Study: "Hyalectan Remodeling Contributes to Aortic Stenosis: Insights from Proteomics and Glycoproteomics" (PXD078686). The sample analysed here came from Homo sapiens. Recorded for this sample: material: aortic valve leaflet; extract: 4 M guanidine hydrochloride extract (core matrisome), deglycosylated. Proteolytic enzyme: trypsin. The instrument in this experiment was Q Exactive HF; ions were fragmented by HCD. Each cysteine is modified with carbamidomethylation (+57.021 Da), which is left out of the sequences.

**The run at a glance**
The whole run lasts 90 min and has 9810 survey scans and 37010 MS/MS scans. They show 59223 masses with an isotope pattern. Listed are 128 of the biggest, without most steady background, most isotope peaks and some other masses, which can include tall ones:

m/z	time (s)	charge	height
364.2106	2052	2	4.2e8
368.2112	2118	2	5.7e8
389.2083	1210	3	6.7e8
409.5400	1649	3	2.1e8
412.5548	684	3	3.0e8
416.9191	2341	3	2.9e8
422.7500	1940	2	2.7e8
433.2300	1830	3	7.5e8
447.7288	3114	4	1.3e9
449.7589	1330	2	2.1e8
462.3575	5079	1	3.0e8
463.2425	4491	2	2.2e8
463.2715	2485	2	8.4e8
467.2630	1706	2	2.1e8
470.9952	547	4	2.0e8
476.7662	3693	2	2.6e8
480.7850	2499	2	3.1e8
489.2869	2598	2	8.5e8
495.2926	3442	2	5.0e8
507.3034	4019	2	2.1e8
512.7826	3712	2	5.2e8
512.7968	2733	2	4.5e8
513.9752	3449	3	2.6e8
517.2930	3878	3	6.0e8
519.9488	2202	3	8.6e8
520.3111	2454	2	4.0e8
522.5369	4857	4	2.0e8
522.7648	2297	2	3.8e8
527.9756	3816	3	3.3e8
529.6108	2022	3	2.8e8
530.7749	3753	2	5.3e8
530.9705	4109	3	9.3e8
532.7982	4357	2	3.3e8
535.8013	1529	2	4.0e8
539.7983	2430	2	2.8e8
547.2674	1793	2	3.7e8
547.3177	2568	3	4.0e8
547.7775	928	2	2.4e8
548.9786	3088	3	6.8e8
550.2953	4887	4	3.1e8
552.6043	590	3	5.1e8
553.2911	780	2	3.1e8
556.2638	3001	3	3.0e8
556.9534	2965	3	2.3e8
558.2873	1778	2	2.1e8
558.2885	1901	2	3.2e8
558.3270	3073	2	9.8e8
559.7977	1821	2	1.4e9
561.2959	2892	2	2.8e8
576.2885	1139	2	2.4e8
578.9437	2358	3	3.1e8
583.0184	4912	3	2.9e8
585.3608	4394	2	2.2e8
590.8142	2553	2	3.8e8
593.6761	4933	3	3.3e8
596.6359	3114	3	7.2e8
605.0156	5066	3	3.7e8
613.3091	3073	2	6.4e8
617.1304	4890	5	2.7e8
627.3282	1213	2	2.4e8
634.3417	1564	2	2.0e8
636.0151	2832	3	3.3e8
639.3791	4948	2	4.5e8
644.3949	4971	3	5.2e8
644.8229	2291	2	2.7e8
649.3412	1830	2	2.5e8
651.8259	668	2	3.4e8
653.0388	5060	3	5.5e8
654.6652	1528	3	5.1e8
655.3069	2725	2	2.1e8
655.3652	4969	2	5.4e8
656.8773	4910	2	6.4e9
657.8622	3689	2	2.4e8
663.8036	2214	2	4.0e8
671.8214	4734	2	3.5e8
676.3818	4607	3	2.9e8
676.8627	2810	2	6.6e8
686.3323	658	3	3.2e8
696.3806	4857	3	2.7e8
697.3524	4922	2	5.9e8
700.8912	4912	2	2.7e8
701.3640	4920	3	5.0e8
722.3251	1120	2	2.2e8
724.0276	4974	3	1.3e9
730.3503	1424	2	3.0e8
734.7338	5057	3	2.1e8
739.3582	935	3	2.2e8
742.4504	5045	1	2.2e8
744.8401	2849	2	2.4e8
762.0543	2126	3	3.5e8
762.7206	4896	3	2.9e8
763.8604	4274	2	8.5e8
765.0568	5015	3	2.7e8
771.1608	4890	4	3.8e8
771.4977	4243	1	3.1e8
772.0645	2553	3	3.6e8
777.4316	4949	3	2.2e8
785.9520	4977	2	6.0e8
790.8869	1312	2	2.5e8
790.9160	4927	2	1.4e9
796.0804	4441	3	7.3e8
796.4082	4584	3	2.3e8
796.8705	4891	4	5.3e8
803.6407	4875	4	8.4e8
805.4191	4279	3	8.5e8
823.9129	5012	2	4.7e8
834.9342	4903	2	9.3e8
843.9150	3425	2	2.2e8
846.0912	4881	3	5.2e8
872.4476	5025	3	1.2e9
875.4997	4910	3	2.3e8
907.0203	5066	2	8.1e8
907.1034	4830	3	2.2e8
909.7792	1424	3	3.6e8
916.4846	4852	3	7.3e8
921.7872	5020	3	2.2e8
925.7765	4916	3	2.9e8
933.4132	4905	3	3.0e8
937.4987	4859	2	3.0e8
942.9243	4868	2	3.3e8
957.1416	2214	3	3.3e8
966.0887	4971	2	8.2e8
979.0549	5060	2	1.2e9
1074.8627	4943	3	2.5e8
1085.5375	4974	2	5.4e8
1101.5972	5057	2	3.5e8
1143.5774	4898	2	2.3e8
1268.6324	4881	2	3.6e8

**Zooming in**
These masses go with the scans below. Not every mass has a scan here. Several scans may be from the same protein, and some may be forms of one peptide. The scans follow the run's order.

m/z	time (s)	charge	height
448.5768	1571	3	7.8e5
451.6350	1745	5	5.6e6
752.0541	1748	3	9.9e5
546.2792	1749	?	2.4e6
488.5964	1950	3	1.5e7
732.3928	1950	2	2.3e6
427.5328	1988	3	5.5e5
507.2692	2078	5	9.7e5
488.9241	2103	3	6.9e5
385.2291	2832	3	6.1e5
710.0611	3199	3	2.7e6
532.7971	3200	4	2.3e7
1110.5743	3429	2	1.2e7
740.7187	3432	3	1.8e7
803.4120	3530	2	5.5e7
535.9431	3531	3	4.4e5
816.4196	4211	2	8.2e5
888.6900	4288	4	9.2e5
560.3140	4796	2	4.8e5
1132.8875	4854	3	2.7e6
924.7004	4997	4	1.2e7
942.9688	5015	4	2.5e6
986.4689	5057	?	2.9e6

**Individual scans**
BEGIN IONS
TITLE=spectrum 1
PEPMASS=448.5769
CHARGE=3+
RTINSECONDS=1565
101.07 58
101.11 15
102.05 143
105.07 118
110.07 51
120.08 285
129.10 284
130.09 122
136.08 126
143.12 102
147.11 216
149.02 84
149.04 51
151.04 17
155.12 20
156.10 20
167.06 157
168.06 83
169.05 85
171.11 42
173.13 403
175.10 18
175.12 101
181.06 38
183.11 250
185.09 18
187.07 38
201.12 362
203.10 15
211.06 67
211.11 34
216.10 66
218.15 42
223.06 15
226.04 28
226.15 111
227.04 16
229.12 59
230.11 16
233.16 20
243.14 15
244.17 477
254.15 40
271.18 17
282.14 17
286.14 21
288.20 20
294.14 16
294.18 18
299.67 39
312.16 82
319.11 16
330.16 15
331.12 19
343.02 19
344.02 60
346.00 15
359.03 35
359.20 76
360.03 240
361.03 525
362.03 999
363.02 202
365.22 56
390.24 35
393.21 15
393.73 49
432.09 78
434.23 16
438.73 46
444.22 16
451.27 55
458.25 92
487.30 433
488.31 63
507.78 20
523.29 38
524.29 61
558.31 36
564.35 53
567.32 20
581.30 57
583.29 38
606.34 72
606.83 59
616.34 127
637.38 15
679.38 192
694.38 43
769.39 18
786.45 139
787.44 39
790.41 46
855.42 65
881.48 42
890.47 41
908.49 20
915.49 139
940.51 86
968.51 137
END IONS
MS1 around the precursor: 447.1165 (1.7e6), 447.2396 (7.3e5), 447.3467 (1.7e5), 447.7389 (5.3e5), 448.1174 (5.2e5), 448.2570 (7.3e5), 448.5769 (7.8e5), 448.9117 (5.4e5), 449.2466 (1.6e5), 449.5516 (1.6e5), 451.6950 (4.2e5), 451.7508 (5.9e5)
Assignments:
- imm(K), 101.11
- a1, 102.05
- y1-H2O, 129.10
- y1-NH3, 130.09
- y1, 147.11
- a2, 201.12
- b2-H2O, 211.11
- b2, 229.12
- int. VQ(deam)G, 286.14
- y5-H2O++, 299.67
- b3-H2O, 312.16
- b3, 330.16
- y6++, 365.22
- y3, 390.24
- y7++, 393.73
- y8++, 458.25
- y4, 487.30
- y9++, 507.78
- y10++, 558.31
- y5, 616.34
- y7, 786.45
- y8, 915.49
Interpretation: EVTVQ(deam)GLEPSRK [near certain, 99%]
Protein: Tenascin-X (TNXB, P22105)

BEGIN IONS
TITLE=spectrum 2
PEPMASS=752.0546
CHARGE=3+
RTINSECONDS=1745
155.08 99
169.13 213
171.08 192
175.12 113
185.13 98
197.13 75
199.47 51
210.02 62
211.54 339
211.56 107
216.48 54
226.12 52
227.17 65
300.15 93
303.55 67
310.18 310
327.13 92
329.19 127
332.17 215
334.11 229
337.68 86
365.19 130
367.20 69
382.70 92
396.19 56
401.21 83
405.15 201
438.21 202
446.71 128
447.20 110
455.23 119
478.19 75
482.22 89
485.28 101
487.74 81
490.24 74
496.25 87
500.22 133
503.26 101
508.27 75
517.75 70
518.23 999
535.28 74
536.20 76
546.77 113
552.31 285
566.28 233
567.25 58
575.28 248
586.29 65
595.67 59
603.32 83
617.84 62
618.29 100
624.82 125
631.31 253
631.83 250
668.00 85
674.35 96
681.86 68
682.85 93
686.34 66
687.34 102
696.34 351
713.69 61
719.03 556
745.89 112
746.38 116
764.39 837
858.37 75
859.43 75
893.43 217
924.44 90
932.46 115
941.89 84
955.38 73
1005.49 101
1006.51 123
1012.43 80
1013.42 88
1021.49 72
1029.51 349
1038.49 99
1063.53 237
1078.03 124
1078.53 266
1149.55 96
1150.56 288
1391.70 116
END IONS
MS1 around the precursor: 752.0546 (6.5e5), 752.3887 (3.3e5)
Assignments:
- a2, 169.13
- b2, 197.13
- int. GLE, 300.15
- y2, 310.18
- y6++, 382.70
- b7++, 396.19
- y7-H2O++, 438.21
- int. PDNK, 455.23
- b9-NH3++, 487.74
- b9++, 496.25
- y4-NH3, 535.28
- int. PGHED, 536.20
- y4, 552.31
- b12++, 624.82
- y12-NH3++, 674.35
- y12++, 682.85
- b14++, 745.89
- precursor-NH3+++, 746.38
- y6, 764.39
- y15-NH3++, 859.43
- y7, 893.43
- y16++, 932.46
- y8, 1006.51
- y18++, 1029.51
- y9, 1063.53
- y19++, 1078.03
- y19++ 13C, 1078.53
- y10, 1150.56
Interpretation: VPGHEDRVTISGLEPDNKYK [near certain, 99%]
Protein: Tenascin-X (TNXB, P22105)

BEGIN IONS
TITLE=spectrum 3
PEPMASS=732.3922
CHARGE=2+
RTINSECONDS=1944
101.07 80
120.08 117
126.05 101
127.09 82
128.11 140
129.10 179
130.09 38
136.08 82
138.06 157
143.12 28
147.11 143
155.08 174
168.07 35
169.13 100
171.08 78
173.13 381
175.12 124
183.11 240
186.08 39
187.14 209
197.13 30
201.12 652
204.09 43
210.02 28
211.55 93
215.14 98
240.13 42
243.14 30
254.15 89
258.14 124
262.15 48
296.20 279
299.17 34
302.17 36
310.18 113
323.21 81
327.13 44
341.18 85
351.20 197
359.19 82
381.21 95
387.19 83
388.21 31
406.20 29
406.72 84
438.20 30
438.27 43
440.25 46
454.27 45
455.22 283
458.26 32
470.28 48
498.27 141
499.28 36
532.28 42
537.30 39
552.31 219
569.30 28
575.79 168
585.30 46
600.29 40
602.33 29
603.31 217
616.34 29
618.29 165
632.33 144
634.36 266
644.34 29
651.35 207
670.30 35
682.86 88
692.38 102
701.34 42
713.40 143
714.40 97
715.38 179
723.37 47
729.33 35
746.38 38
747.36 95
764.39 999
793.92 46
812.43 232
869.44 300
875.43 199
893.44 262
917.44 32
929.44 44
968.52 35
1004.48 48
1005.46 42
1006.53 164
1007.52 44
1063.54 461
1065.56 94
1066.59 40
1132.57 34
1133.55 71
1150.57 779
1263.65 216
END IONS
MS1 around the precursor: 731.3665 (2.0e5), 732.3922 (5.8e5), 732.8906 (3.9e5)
Relative to scan 2, the neutral mass is about 790.37 Da lighter. Recurring here: scan 2's y2, y4, y6, y7, y8, y9, y10 and y12++.
Assignments:
- y1-H2O, 129.10
- y1-NH3, 130.09
- imm(Y), 136.08
- y1, 147.11
- a2, 173.13
- b2-H2O, 183.11
- int. TI-CO, 187.14
- int. TI-H2O, 197.13
- b2, 201.12
- int. TI, 215.14
- int. ISG-H2O, 240.13
- int. ISG, 258.14
- b3-H2O, 296.20
- int. TIS, 302.17
- y2, 310.18
- int. PDN, 327.13
- int. TISG, 359.19
- y3, 438.27
- b5-H2O, 440.25
- int. PDNK, 455.22
- b5, 458.26
- y9++, 532.28
- y4, 552.31
- b11-NH3++, 569.30
- y10++, 575.79
- int. PDNKY, 618.29
- y11++, 632.33
- y12++, 682.86
- precursor-H2O++, 723.37
- y6-H2O, 746.38
- y6-NH3, 747.36
- y6, 764.39
- y7-H2O, 875.43
- y7, 893.44
- y8, 1006.53
- y9, 1063.54
- y10-H2O, 1132.57
- y10-NH3, 1133.55
- y10, 1150.57
- y11, 1263.65
Interpretation: VTISGLEPDNKYK [near certain, 99%]
Protein: Tenascin-X (TNXB, P22105)

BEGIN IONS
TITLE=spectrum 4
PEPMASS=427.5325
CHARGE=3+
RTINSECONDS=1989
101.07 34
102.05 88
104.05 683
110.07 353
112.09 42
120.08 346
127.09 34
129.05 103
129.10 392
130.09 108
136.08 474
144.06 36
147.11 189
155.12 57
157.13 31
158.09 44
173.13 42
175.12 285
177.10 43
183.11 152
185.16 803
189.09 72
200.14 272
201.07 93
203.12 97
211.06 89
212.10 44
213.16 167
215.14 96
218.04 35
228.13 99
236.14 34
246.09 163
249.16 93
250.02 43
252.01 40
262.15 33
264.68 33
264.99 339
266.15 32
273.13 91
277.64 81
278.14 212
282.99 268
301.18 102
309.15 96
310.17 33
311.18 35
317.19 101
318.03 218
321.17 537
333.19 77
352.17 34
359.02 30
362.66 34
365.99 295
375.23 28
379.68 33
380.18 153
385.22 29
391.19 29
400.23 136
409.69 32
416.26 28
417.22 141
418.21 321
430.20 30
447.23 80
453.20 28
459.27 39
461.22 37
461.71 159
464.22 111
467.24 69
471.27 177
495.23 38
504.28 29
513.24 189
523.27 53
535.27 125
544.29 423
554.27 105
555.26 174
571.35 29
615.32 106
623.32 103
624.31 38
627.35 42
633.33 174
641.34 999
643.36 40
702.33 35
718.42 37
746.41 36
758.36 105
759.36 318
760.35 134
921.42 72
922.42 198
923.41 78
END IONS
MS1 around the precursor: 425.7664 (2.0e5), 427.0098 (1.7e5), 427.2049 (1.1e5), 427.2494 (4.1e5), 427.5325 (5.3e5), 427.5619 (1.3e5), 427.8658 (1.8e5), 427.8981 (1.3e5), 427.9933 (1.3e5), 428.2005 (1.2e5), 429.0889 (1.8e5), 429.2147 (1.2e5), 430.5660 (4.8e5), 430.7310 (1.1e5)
Assignments:
- imm(M), 104.05
- imm(H), 110.07
- imm(R-NH3), 112.09
- imm(F), 120.08
- imm(Y), 136.08
- y1-NH3, 158.09
- y1, 175.12
- b2, 246.09
- y5++, 278.14
- y7++, 380.18
- y4, 418.21
- y8-NH3++, 453.20
- y8++, 461.71
- y5, 555.26
- y6, 702.33
- y7, 759.36
- y8, 922.42
Interpretation: MNLYGFHGGQ(deam)R [very likely, 95%]
Protein: Tenascin-X (TNXB, P22105)

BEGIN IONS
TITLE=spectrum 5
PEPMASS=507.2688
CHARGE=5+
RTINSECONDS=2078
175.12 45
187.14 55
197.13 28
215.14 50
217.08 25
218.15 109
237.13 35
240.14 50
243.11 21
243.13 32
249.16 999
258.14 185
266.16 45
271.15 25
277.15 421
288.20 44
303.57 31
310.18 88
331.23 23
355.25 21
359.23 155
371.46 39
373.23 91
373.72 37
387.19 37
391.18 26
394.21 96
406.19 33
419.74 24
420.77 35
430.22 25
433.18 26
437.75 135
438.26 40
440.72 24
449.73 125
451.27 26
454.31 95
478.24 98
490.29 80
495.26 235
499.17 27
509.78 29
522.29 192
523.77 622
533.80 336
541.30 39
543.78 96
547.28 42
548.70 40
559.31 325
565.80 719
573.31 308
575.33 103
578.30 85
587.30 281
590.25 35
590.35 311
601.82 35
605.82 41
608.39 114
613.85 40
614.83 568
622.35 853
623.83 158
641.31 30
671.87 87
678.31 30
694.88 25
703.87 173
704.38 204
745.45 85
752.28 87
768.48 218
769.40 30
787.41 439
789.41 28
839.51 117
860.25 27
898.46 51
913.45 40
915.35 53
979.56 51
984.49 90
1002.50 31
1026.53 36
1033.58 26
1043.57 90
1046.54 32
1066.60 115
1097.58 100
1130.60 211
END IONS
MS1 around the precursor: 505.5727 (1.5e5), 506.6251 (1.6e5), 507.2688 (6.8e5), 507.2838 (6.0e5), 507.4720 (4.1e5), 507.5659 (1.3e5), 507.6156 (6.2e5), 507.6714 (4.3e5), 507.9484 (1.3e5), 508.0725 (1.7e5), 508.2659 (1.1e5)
Assignments:
- int. GVT-H2O, 240.14
- int. GVT, 258.14
- y2, 310.18
- b3, 355.25
- b7++, 373.23
- int. SGLE, 387.19
- y6++, 394.21
- b8++, 437.75
- y7-H2O++, 449.73
- b4, 454.31
- int. PDHK, 478.24
- b9++, 495.26
- b10++, 523.77
- y9++, 543.78
- b11++, 573.31
- y4, 575.33
- y10-H2O++, 578.30
- y10++, 587.30
- b6, 608.39
- b12-H2O++, 614.83
- b12++, 623.83
- int. PDHKY, 641.31
- b7, 745.45
- y6-H2O, 769.40
- y6, 787.41
- b10, 1046.54
Interpretation: VVRVPGHEDGVTISGLEPDHKYK [near certain, 99%]
Protein: Tenascin-X (TNXB, P22105)
Likely interfering peptide: IYISGM(ox)APRPSLAK, 3+, precursor 507.28. Ions: y2 218.15, b2 277.15, y3 331.23, y7 768.48, y8 839.51, y10 1043.57, y11 1130.60

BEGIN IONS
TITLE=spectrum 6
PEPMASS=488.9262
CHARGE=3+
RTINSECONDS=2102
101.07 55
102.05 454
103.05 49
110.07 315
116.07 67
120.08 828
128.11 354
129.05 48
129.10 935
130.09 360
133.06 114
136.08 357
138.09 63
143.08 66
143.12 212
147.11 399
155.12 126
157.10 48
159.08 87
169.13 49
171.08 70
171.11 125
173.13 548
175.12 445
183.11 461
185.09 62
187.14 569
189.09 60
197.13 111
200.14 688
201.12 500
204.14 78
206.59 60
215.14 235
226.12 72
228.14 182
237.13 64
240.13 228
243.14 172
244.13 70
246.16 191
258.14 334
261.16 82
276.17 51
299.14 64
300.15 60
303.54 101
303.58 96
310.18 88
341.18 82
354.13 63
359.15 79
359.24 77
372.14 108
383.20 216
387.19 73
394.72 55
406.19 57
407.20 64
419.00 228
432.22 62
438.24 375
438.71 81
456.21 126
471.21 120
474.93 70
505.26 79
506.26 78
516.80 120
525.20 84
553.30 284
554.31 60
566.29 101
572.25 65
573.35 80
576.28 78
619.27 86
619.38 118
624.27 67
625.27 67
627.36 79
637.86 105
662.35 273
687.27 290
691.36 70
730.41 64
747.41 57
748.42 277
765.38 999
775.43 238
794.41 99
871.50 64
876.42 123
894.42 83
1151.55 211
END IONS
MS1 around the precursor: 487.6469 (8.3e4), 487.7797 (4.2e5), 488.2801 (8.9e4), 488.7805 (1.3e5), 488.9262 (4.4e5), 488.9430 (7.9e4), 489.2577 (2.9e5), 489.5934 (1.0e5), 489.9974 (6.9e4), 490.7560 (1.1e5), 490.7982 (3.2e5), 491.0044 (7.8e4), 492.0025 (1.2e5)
Against scan 3, the neutral mass is about 0.99 Da heavier. The peaks in common include that scan's b2, y1 and y2. Shifted by that mass, divided by the ion's charge: scan 3's y4 to 553.30, y6 to 765.38, y7 to 894.42, y10 to 1151.55, y10++ to 576.28.
Assignments:
- imm(E), 102.05
- y1-H2O, 129.10
- y1-NH3, 130.09
- imm(Y), 136.08
- y1, 147.11
- a2, 173.13
- b2-H2O, 183.11
- b2, 201.12
- int. ISG-H2O, 240.13
- int. ISG, 258.14
- int. GLE, 300.15
- y2, 310.18
- y6++, 383.20
- int. SGLE, 387.19
- y7-H2O++, 438.71
- int. PDN(deam)K, 456.21
- y4, 553.30
- y10++, 576.28
- int. PDN(deam)KY, 619.27
- y6, 765.38
- y7-H2O, 876.42
- y7, 894.42
- y10, 1151.55
Interpretation: VTISGLEPDN(deam)KYK [very likely, 95%]
Protein: Tenascin-X (TNXB, P22105)

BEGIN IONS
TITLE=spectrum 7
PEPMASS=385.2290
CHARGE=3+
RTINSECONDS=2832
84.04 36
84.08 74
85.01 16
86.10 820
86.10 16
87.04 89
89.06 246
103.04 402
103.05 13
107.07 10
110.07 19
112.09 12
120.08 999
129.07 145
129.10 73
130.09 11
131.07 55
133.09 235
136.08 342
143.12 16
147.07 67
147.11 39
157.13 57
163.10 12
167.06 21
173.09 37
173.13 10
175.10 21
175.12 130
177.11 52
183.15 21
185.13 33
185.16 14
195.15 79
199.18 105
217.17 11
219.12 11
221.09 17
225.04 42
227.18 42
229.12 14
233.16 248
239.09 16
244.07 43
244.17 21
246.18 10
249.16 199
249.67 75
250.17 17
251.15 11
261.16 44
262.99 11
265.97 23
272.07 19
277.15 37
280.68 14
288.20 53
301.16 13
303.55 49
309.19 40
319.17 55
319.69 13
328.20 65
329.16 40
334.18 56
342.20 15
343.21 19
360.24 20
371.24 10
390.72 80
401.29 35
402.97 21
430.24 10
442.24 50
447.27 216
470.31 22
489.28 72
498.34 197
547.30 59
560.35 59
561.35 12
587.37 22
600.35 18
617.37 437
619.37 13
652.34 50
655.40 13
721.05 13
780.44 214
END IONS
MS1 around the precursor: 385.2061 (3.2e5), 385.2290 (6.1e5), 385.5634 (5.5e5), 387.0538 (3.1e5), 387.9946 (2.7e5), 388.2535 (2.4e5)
Assignments:
- imm(K-NH3), 84.08
- imm(L/I), 86.10
- imm(R-NH3), 112.09
- imm(F), 120.08
- y1-H2O, 129.10
- y1-NH3, 130.09
- imm(Y), 136.08
- y1, 147.11
- int. LL-CO, 199.18
- int. YG, 221.09
- int. LL, 227.18
- a2, 233.16
- int. LY-CO, 249.16
- b2, 261.16
- int. LY, 277.15
- y5++, 280.68
- int. SGR, 301.16
- y6++, 309.19
- int. LYG, 334.18
- y3-NH3, 343.21
- y3, 360.24
- y7++, 390.72
- y4-NH3, 430.24
- y4, 447.27
- y5, 560.35
- y6-NH3, 600.35
- y6, 617.37
- y7, 780.44
Interpretation: FLLYGLSGRK [near certain, 99%]
Protein: Tenascin-X (TNXB, P22105)

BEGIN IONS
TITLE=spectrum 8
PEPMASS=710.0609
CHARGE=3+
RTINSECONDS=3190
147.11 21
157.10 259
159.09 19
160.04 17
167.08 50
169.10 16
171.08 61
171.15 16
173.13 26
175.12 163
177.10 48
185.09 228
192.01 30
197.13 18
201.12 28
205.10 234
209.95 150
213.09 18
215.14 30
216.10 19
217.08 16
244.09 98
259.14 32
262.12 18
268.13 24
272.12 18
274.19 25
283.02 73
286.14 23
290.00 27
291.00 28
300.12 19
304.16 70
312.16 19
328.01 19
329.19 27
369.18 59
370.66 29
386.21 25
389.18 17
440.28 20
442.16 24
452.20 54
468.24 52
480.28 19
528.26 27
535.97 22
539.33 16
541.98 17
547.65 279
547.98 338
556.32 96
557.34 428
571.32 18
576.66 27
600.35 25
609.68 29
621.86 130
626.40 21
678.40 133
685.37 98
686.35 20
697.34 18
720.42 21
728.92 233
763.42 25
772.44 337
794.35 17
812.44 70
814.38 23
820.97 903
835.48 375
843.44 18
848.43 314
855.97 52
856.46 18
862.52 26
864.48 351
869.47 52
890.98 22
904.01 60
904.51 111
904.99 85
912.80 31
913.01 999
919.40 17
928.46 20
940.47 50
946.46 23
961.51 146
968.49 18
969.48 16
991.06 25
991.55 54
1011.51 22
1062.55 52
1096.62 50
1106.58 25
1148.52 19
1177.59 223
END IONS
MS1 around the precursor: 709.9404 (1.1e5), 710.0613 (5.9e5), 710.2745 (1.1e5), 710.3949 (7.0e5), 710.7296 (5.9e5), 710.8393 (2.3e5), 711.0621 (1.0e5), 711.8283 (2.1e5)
Assignments:
- int. GV, 157.10
- int. PS-H2O, 167.08
- y1, 175.12
- a2, 177.10
- int. PS, 185.09
- int. VP, 197.13
- b2, 205.10
- int. TL, 215.14
- int. PST-H2O, 268.13
- int. SPS, 272.12
- int. PST, 286.14
- b3, 304.16
- int. PSPS, 369.18
- y7++, 440.28
- y9++, 557.34
- y10++, 621.86
- y5, 626.40
- y11++, 678.40
- y12++, 728.92
- y13++, 772.44
- y14-NH3++, 812.44
- y14++, 820.97
- y15-NH3++, 855.97
- y7-NH3, 862.52
- y15++, 864.48
- y16-H2O++, 904.01
- y16-H2O++ 13C, 904.51
- b17-NH3++, 904.99
- y16++, 913.01
- y18++, 991.06
Interpretation: FGVPSPSTLEPHPRPLLQR [near certain, 99%]
Protein: Tenascin-X (TNXB, P22105) (or a close relative)

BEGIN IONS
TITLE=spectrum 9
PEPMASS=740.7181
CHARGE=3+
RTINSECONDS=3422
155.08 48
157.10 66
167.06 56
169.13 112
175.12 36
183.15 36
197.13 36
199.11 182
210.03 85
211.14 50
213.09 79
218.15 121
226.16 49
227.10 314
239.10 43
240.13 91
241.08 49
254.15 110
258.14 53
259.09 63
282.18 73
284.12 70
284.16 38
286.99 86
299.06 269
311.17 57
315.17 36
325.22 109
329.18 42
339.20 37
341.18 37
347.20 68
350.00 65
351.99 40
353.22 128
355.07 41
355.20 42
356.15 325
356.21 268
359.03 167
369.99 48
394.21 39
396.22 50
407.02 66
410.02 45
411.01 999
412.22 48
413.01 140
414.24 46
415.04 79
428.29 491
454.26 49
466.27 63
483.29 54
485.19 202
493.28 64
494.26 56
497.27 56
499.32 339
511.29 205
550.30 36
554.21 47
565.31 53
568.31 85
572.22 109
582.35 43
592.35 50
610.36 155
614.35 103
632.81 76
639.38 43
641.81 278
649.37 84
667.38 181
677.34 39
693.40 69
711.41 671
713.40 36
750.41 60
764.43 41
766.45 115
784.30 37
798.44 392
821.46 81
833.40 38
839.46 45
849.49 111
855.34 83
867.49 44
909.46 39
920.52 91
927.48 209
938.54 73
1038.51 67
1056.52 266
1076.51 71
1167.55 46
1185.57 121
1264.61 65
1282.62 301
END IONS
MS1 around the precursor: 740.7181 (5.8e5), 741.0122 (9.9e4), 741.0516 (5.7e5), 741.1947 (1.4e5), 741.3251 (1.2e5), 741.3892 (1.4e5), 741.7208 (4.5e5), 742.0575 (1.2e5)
Assignments:
- int. GP, 155.08
- b2, 157.10
- int. PV-CO, 169.13
- int. PL-CO, 183.15
- int. PV, 197.13
- int. PE-CO, 199.11
- int. PL, 211.14
- int. PD, 213.09
- y2, 218.15
- a3, 226.16
- int. PE, 227.10
- int. VSA-H2O, 240.13
- int. EE-H2O, 241.08
- b3, 254.15
- int. VSA, 258.14
- int. EE, 259.09
- int. APL, 282.18
- int. PDA, 284.12
- int. PVS, 284.16
- int. SAVG, 315.17
- a4, 325.22
- int. GVTA, 329.18
- int. GPVS, 341.18
- y7-H2O++, 347.20
- b4, 353.22
- int. PVSA, 355.20
- int. PEE, 356.15
- y7++, 356.21
- y4, 428.29
- int. PVSAV, 454.26
- a6, 483.29
- int. PEEE, 485.19
- b6-H2O, 493.28
- int. PDAPL, 494.26
- y5, 499.32
- b6, 511.29
- int. PEEES, 572.22
- b7-H2O, 592.35
- b7, 610.36
- y6, 614.35
- y12-H2O++, 632.81
- a8, 639.38
- y12++, 641.81
- b8-H2O, 649.37
- b8, 667.38
- y13++, 677.34
- y7-H2O, 693.40
- y7, 711.41
- b9, 766.45
- y8, 798.44
- b10-H2O, 849.49
- b10, 867.49
- y9-H2O, 909.46
- b11-H2O, 920.52
- y9, 927.48
- b11, 938.54
- y10-H2O, 1038.51
- y10, 1056.52
- y11-H2O, 1167.55
- y11, 1185.57
- y12-H2O, 1264.61
- y12, 1282.62
Interpretation: VGPVSAVGVTAPEEESPDAPLAK [near certain, 99%]
Protein: Tenascin-X (TNXB, P22105)

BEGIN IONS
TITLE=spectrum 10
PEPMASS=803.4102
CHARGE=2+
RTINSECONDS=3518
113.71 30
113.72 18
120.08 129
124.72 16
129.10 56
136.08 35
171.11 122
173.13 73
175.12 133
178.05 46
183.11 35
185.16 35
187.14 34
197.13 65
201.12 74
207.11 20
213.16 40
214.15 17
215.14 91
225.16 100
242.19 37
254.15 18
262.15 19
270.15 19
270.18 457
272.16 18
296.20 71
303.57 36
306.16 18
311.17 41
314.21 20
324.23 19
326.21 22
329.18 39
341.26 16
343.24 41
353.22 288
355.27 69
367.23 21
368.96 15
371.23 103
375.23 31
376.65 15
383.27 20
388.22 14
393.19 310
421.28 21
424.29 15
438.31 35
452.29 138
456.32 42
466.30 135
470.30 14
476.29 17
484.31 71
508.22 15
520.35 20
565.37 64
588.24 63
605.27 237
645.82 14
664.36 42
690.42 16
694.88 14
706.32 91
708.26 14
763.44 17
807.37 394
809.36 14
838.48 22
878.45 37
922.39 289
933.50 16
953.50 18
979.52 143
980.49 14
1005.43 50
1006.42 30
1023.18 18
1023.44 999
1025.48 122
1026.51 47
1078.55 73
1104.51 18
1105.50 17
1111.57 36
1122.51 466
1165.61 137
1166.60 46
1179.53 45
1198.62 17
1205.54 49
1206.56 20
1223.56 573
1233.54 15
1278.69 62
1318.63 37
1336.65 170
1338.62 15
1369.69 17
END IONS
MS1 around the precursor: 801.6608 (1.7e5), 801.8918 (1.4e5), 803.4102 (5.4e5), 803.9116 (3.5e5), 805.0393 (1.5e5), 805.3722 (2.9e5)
Assignments:
- b2, 171.11
- int. TV-CO, 173.13
- y1, 175.12
- int. TV-H2O, 183.11
- int. VL-CO, 185.16
- int. LT-CO, 187.14
- int. LT-H2O, 197.13
- int. TV, 201.12
- int. VL, 213.16
- int. LT, 215.14
- a3, 242.19
- b3, 270.18
- int. VLT-H2O, 296.20
- y2, 306.16
- int. VLT, 314.21
- a4, 355.27
- int. GVLT, 371.23
- b4, 383.27
- y3, 393.19
- a5, 456.32
- b5-H2O, 466.30
- b5, 484.31
- y4, 508.22
- b6-H2O, 565.37
- y5-NH3, 588.24
- y5, 605.27
- y6, 706.32
- y7, 807.37
- y8, 922.39
- y9-H2O, 1005.43
- y9-NH3, 1006.42
- y9, 1023.44
- y10, 1122.51
- y11-H2O, 1205.54
- y11, 1223.56
- y12-H2O, 1318.63
- y12, 1336.65
Interpretation: LGVLTVTDTTPDSMR [near certain, 99%]
Protein: Tenascin-X (TNXB, P22105) (or a close relative)

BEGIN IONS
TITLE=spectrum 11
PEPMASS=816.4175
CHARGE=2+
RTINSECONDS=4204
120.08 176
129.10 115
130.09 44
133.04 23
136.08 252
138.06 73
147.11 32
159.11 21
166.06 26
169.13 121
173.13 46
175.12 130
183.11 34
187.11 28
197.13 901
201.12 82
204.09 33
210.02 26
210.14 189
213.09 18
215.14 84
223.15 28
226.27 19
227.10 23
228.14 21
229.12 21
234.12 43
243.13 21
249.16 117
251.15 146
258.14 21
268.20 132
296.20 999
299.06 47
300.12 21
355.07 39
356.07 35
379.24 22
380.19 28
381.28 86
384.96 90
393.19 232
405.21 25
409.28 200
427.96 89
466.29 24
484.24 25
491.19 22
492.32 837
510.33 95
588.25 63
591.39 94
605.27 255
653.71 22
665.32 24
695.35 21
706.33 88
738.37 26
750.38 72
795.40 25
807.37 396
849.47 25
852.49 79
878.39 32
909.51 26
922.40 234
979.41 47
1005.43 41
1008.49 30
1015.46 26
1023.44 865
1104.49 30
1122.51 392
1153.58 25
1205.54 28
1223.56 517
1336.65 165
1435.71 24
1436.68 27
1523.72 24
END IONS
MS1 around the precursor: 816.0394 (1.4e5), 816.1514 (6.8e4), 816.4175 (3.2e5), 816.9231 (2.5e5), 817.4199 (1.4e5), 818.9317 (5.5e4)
Compared with scan 10, the neutral mass is about 26.01 Da heavier. Shared peaks include that scan's y3, y5, y7, y8, y9, y10, y11 and y12. Moved by the same mass: that scan's b2 to 197.13, b3 to 296.20, b4 to 409.28, b5 to 510.33.
Assignments:
- a2, 169.13
- int. TV-CO, 173.13
- y1, 175.12
- int. TV-H2O, 183.11
- b2, 197.13
- int. TV, 201.12
- int. PD, 213.09
- int. LT, 215.14
- a3, 268.20
- b3, 296.20
- int. PDS, 300.12
- a4, 381.28
- y3, 393.19
- b4, 409.28
- y4-NH3, 491.19
- b5-H2O, 492.32
- b5, 510.33
- y5-NH3, 588.25
- b6-H2O, 591.39
- y5, 605.27
- y7, 807.37
- y8, 922.40
- y9-H2O, 1005.43
- y9, 1023.44
- y10-H2O, 1104.49
- y10, 1122.51
- y11-H2O, 1205.54
- y11, 1223.56
- y12, 1336.65
- y13, 1435.71
Interpretation: (+26)-LGVLTVTDTTPDSMR [very likely, 90%]
Protein: Tenascin-X (TNXB, P22105) (or a close relative)

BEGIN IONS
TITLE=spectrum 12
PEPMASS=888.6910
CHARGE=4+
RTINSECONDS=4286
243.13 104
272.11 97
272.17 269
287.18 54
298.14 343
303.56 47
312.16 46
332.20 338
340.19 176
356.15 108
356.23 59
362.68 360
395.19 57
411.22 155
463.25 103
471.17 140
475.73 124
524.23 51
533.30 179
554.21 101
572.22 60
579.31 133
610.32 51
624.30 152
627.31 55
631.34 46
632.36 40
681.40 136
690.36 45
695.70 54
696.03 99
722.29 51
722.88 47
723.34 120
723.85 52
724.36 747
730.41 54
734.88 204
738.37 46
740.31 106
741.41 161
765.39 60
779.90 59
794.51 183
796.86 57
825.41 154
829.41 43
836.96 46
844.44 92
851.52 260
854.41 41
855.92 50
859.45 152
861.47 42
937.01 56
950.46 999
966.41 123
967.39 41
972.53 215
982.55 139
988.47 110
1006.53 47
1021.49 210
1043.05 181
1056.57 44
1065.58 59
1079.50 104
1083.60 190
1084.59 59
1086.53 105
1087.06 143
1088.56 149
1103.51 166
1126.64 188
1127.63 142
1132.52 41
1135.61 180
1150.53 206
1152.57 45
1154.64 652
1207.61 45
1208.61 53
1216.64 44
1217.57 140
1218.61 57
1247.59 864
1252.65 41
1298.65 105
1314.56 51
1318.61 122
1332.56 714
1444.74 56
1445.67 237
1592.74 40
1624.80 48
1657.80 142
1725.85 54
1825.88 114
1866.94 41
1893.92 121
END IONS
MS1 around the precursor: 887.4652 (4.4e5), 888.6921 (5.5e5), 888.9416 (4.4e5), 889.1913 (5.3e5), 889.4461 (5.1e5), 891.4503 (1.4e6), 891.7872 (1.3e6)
Assignments:
- int. EL, 243.13
- y2, 272.17
- int. APE, 298.14
- b7-H2O++, 332.20
- int. PEL, 340.19
- int. PEE, 356.15
- y6++, 362.68
- int. PAPE, 395.19
- int. APEL, 411.22
- int. PEED, 471.17
- y8++, 475.73
- b11-H2O++, 533.30
- int. PEEDT, 572.22
- int. PAPELA, 579.31
- y11++, 624.30
- y5, 627.31
- b7, 681.40
- y6, 724.36
- y15++, 829.41
- b9, 851.52
- b17-H2O++, 854.41
- y16-H2O++, 855.92
- y8, 950.46
- b10, 982.55
- y9, 1021.49
- b11-H2O, 1065.58
- b11, 1083.60
- a12, 1126.64
- y10-H2O, 1132.52
- y10, 1150.53
- b23++, 1152.57
- b12, 1154.64
- y11, 1247.59
- y12, 1318.61
- b16, 1624.80
- y15, 1657.80
- b17, 1725.85
- y17, 1825.88
- b19, 1893.92
Interpretation: RLGPVSALGMTAPEEDTPAPELAPEAPEPPEEPR as its M+1 isotope [very likely, 90%]
Protein: Tenascin-X (TNXB, P22105)

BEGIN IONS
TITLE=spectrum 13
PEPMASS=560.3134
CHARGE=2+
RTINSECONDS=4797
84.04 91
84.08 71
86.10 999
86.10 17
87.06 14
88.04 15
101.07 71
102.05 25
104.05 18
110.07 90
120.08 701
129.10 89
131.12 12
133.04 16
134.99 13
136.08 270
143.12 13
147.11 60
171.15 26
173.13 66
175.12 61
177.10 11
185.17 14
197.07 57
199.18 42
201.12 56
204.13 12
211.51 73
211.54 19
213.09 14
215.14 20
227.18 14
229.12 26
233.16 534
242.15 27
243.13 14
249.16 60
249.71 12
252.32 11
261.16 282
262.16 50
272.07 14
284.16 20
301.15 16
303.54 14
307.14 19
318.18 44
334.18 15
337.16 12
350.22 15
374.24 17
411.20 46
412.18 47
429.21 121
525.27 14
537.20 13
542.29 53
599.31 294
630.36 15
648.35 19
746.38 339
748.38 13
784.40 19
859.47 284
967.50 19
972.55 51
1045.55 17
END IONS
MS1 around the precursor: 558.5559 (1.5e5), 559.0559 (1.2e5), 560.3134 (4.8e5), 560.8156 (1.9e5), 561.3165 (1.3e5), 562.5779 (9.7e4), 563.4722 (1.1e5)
Assignments:
- imm(K-NH3), 84.08
- imm(L/I), 86.10
- imm(N), 87.06
- imm(F), 120.08
- y1-H2O, 129.10
- y1, 147.11
- int. LL-CO, 199.18
- y2, 204.13
- int. LL, 227.18
- a2, 233.16
- b2, 261.16
- y3-NH3, 301.15
- y3, 318.18
- b3, 374.24
- y4-H2O, 411.20
- y4-NH3, 412.18
- y4, 429.21
- y5-NH3, 525.27
- y5, 542.29
- y6, 599.31
- y7, 746.38
- y8, 859.47
- y9, 972.55
Interpretation: FLLFGLQ(-nh3)NGK [likely, 65%]; else FLLFGLQN(-nh3)GK [long shot, 10%]; else anything else [long shot, 25%]
Protein: Tenascin-X (TNXB, P22105), if the peptide is right

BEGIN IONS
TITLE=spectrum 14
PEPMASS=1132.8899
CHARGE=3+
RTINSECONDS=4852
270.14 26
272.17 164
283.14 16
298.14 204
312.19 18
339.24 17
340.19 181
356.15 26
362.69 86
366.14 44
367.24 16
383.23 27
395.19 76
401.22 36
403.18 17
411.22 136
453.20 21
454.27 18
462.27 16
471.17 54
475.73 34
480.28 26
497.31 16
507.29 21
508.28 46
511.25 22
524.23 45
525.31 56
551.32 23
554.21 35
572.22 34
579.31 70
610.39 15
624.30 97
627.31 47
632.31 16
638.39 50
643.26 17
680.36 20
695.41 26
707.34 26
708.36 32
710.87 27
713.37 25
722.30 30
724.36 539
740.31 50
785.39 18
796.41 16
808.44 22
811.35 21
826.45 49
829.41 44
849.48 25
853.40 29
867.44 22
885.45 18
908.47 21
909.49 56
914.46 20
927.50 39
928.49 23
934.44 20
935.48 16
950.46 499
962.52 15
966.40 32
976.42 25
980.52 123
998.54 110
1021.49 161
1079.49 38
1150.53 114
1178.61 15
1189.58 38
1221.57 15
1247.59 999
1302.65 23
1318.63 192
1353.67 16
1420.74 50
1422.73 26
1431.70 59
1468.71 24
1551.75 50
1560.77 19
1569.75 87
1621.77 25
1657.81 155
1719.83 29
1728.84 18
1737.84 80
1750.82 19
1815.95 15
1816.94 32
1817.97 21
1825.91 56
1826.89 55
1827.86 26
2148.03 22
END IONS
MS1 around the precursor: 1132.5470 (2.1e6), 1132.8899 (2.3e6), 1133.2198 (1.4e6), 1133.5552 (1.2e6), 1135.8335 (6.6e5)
Assignments:
- int. TAP, 270.14
- y2, 272.17
- int. APE, 298.14
- a4, 339.24
- int. PEL, 340.19
- int. PEE, 356.15
- y6++, 362.69
- b4, 367.24
- int. PAPE, 395.19
- y3, 401.22
- int. APEL, 411.22
- int. EPPE, 453.20
- b5, 454.27
- int. PEED, 471.17
- y8++, 475.73
- a6, 497.31
- b6-H2O, 507.29
- int. PAPEL, 508.28
- y9++, 511.25
- int. PEAPE, 524.23
- b6, 525.31
- int. PEEDT, 572.22
- int. PAPELA, 579.31
- a7, 610.39
- y11++, 624.30
- y5, 627.31
- b7, 638.39
- b8, 695.41
- y6-NH3, 707.34
- y6, 724.36
- b9-H2O, 808.44
- b9, 826.45
- y15++, 829.41
- y7, 853.40
- b10-H2O, 909.49
- b10, 927.50
- y8, 950.46
- b11-H2O, 980.52
- b11, 998.54
- y9, 1021.49
- y10, 1150.53
- y11, 1247.59
- y12, 1318.63
- b14, 1353.67
- y13, 1431.70
- b15, 1468.71
- b16-H2O, 1551.75
- y14, 1560.77
- b16, 1569.75
- y15, 1657.81
- b18-H2O, 1719.83
- y16, 1728.84
- b18, 1737.84
- y17, 1825.91
- b22, 2148.03
Interpretation: LGPVSALGMTAPEEDTPAPELAPEAPEPPEEPR as its M+2 isotope [near certain, 99%]
Protein: Tenascin-X (TNXB, P22105)

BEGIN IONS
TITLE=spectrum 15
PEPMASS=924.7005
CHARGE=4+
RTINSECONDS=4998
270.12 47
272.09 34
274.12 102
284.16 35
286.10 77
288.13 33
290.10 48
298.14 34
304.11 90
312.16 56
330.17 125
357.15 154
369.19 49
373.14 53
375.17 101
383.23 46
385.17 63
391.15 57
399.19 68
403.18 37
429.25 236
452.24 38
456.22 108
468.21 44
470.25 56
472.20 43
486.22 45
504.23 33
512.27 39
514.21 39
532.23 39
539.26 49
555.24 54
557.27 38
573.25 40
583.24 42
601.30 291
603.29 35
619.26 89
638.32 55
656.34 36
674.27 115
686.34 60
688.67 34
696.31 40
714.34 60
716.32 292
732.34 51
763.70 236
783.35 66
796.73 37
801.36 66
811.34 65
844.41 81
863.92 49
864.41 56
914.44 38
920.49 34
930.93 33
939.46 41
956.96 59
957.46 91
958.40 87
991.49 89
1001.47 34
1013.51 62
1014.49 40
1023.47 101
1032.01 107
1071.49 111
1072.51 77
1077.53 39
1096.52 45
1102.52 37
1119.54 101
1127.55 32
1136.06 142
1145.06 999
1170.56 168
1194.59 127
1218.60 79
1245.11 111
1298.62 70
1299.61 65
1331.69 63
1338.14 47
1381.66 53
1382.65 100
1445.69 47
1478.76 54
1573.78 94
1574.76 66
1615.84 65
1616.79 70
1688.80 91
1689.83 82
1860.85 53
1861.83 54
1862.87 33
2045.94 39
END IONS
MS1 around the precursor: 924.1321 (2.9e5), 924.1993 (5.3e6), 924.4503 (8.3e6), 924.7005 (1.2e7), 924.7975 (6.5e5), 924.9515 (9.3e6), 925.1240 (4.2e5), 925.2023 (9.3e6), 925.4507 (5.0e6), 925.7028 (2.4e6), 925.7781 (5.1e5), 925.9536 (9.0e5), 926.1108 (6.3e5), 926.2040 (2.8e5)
Assignments:
- int. SDS-H2O, 272.09
- int. SW, 274.12
- int. TSD-H2O, 286.10
- int. SDS, 290.10
- int. TSD, 304.11
- b3-H2O, 312.16
- b3, 330.17
- int. SWT-H2O, 357.15
- int. SWT, 375.17
- int. TSDS, 391.15
- b4-H2O, 399.19
- int. SDSL, 403.18
- y4, 429.25
- a5, 504.23
- b5-H2O, 514.21
- b5, 532.23
- y6, 601.30
- b6, 619.26
- int. PEGQFD, 674.27
- b7-H2O, 714.34
- y7, 716.32
- b7, 732.34
- y20+++, 763.70
- y21+++, 796.73
- b8-H2O, 801.36
- y8, 844.41
- b9-H2O, 914.44
- y16-NH3++, 930.93
- y16++, 939.46
- y9, 991.49
- b10-H2O, 1001.47
- y18-NH3++, 1023.47
- y18++, 1032.01
- y19++, 1096.52
- y10-NH3, 1102.52
- y10, 1119.54
- y20-H2O++, 1136.06
- y20++, 1145.06
- y21++, 1194.59
- y11, 1218.60
- y22++, 1245.11
- y12, 1331.69
- y23++, 1338.14
- y24++, 1381.66
- y13, 1478.76
- y14, 1615.84
- b16, 1688.80
- y18-NH3, 2045.94
Interpretation: DITSDSLSLSWTVPEGQFDHFLVQFKN(deam)GDGQPK as its M+2 isotope [very likely, 90%]
Protein: Tenascin-X (TNXB, P22105)

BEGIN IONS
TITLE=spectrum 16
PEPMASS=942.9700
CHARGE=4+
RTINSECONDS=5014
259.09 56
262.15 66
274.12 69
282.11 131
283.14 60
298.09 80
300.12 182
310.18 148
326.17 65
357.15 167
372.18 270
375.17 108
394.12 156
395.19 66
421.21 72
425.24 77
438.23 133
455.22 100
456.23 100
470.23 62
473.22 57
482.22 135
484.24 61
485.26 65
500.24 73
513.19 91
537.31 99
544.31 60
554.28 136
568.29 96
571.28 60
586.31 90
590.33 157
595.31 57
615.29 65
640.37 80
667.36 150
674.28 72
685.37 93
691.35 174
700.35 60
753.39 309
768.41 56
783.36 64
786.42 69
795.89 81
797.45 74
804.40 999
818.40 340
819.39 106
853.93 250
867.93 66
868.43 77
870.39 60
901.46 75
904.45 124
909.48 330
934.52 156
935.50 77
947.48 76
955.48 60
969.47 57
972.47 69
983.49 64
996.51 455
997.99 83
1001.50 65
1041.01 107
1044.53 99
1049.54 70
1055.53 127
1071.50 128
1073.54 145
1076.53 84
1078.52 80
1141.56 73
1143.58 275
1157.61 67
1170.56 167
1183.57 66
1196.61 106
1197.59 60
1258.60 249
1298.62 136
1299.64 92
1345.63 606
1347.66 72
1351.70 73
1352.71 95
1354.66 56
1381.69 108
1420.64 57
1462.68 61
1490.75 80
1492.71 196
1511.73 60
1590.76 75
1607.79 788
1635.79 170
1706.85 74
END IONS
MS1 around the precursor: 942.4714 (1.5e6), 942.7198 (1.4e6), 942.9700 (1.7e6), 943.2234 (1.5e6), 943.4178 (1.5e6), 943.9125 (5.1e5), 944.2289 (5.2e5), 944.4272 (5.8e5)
Assignments:
- int. EE, 259.09
- int. SW, 274.12
- int. PDS-H2O, 282.11
- int. PDS, 300.12
- y2, 310.18
- int. VPE, 326.17
- int. SWT-H2O, 357.15
- b3, 372.18
- int. SWT, 375.17
- y3-NH3, 421.21
- y3, 438.23
- int. EELT, 473.22
- b4, 485.26
- int. PDSLS, 500.24
- y4, 537.31
- b5-H2O, 568.29
- b5, 586.31
- b6-H2O, 667.36
- int. PEGQFD, 674.28
- b6, 685.37
- y11++, 691.35
- b7-H2O, 768.41
- b7, 786.42
- y13-NH3++, 795.89
- y6, 797.45
- y13++, 804.40
- y14++, 853.93
- b8, 901.46
- y15++, 904.45
- y7, 934.52
- y17++, 1041.01
- y8, 1049.54
- b10-H2O, 1055.53
- b10, 1073.54
- y9, 1196.61
- y20++, 1197.59
- b13-H2O, 1354.66
- y11, 1381.69
- y12-H2O, 1492.71
- y28++, 1590.76
- y13, 1607.79
- y14, 1706.85
Interpretation: LEELTVTDATPDSLSLSWTVPEGQFDHFLVQYK as its M+3 isotope [near certain, 99%]
Protein: Tenascin-X (TNXB, P22105)

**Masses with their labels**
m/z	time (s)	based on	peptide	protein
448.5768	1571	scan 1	EVTVQ(deam)GLEPSRK	TNXB
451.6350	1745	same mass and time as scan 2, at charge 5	VPGHEDRVTISGLEPDNKYK	TNXB
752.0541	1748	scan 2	VPGHEDRVTISGLEPDNKYK	TNXB
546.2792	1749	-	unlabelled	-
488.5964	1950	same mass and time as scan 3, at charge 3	VTISGLEPDNKYK	TNXB
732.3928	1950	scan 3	VTISGLEPDNKYK	TNXB
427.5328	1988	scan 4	MNLYGFHGGQ(deam)R	TNXB
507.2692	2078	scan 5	VVRVPGHEDGVTISGLEPDHKYK	TNXB
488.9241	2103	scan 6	VTISGLEPDN(deam)KYK	TNXB
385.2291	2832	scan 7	FLLYGLSGRK	TNXB
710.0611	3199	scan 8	FGVPSPSTLEPHPRPLLQR	TNXB (or a close relative)
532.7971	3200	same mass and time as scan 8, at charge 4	FGVPSPSTLEPHPRPLLQR	TNXB (or a close relative)
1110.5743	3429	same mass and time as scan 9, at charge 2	VGPVSAVGVTAPEEESPDAPLAK	TNXB
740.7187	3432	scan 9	VGPVSAVGVTAPEEESPDAPLAK	TNXB
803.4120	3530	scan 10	LGVLTVTDTTPDSMR	TNXB (or a close relative)
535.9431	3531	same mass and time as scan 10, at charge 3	LGVLTVTDTTPDSMR	TNXB (or a close relative)
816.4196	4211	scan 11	(+26)-LGVLTVTDTTPDSMR	TNXB (or a close relative)
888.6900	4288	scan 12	RLGPVSALGMTAPEEDTPAPELAPEAPEPPEEPR as its M+1 isotope	TNXB
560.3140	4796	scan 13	FLLFGLQ(-nh3)NGK (uncertain)	TNXB, if the peptide is right
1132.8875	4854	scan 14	LGPVSALGMTAPEEDTPAPELAPEAPEPPEEPR as its M+2 isotope	TNXB
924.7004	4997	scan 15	DITSDSLSLSWTVPEGQFDHFLVQFKN(deam)GDGQPK as its M+2 isotope	TNXB
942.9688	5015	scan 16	LEELTVTDATPDSLSLSWTVPEGQFDHFLVQYK as its M+3 isotope	TNXB
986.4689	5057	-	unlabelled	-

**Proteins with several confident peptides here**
- Scans 1, 2, 3, 4, 5, 6, 7, 8, 9, 10, 11, 12, 14, 15 and 16: 13 peptides of Tenascin-X (TNXB, P22105). These scans cover residues 2053-2063, 2172-2194, 2204-2236, 2306-2338, 2349-2368, 2887-2909, 3407-3418, 3421-3430, 3525-3573 and 3689-3707 of its 4244 residues. 2 of the peptides could also come from a close relative. Scan 13 may belong here too.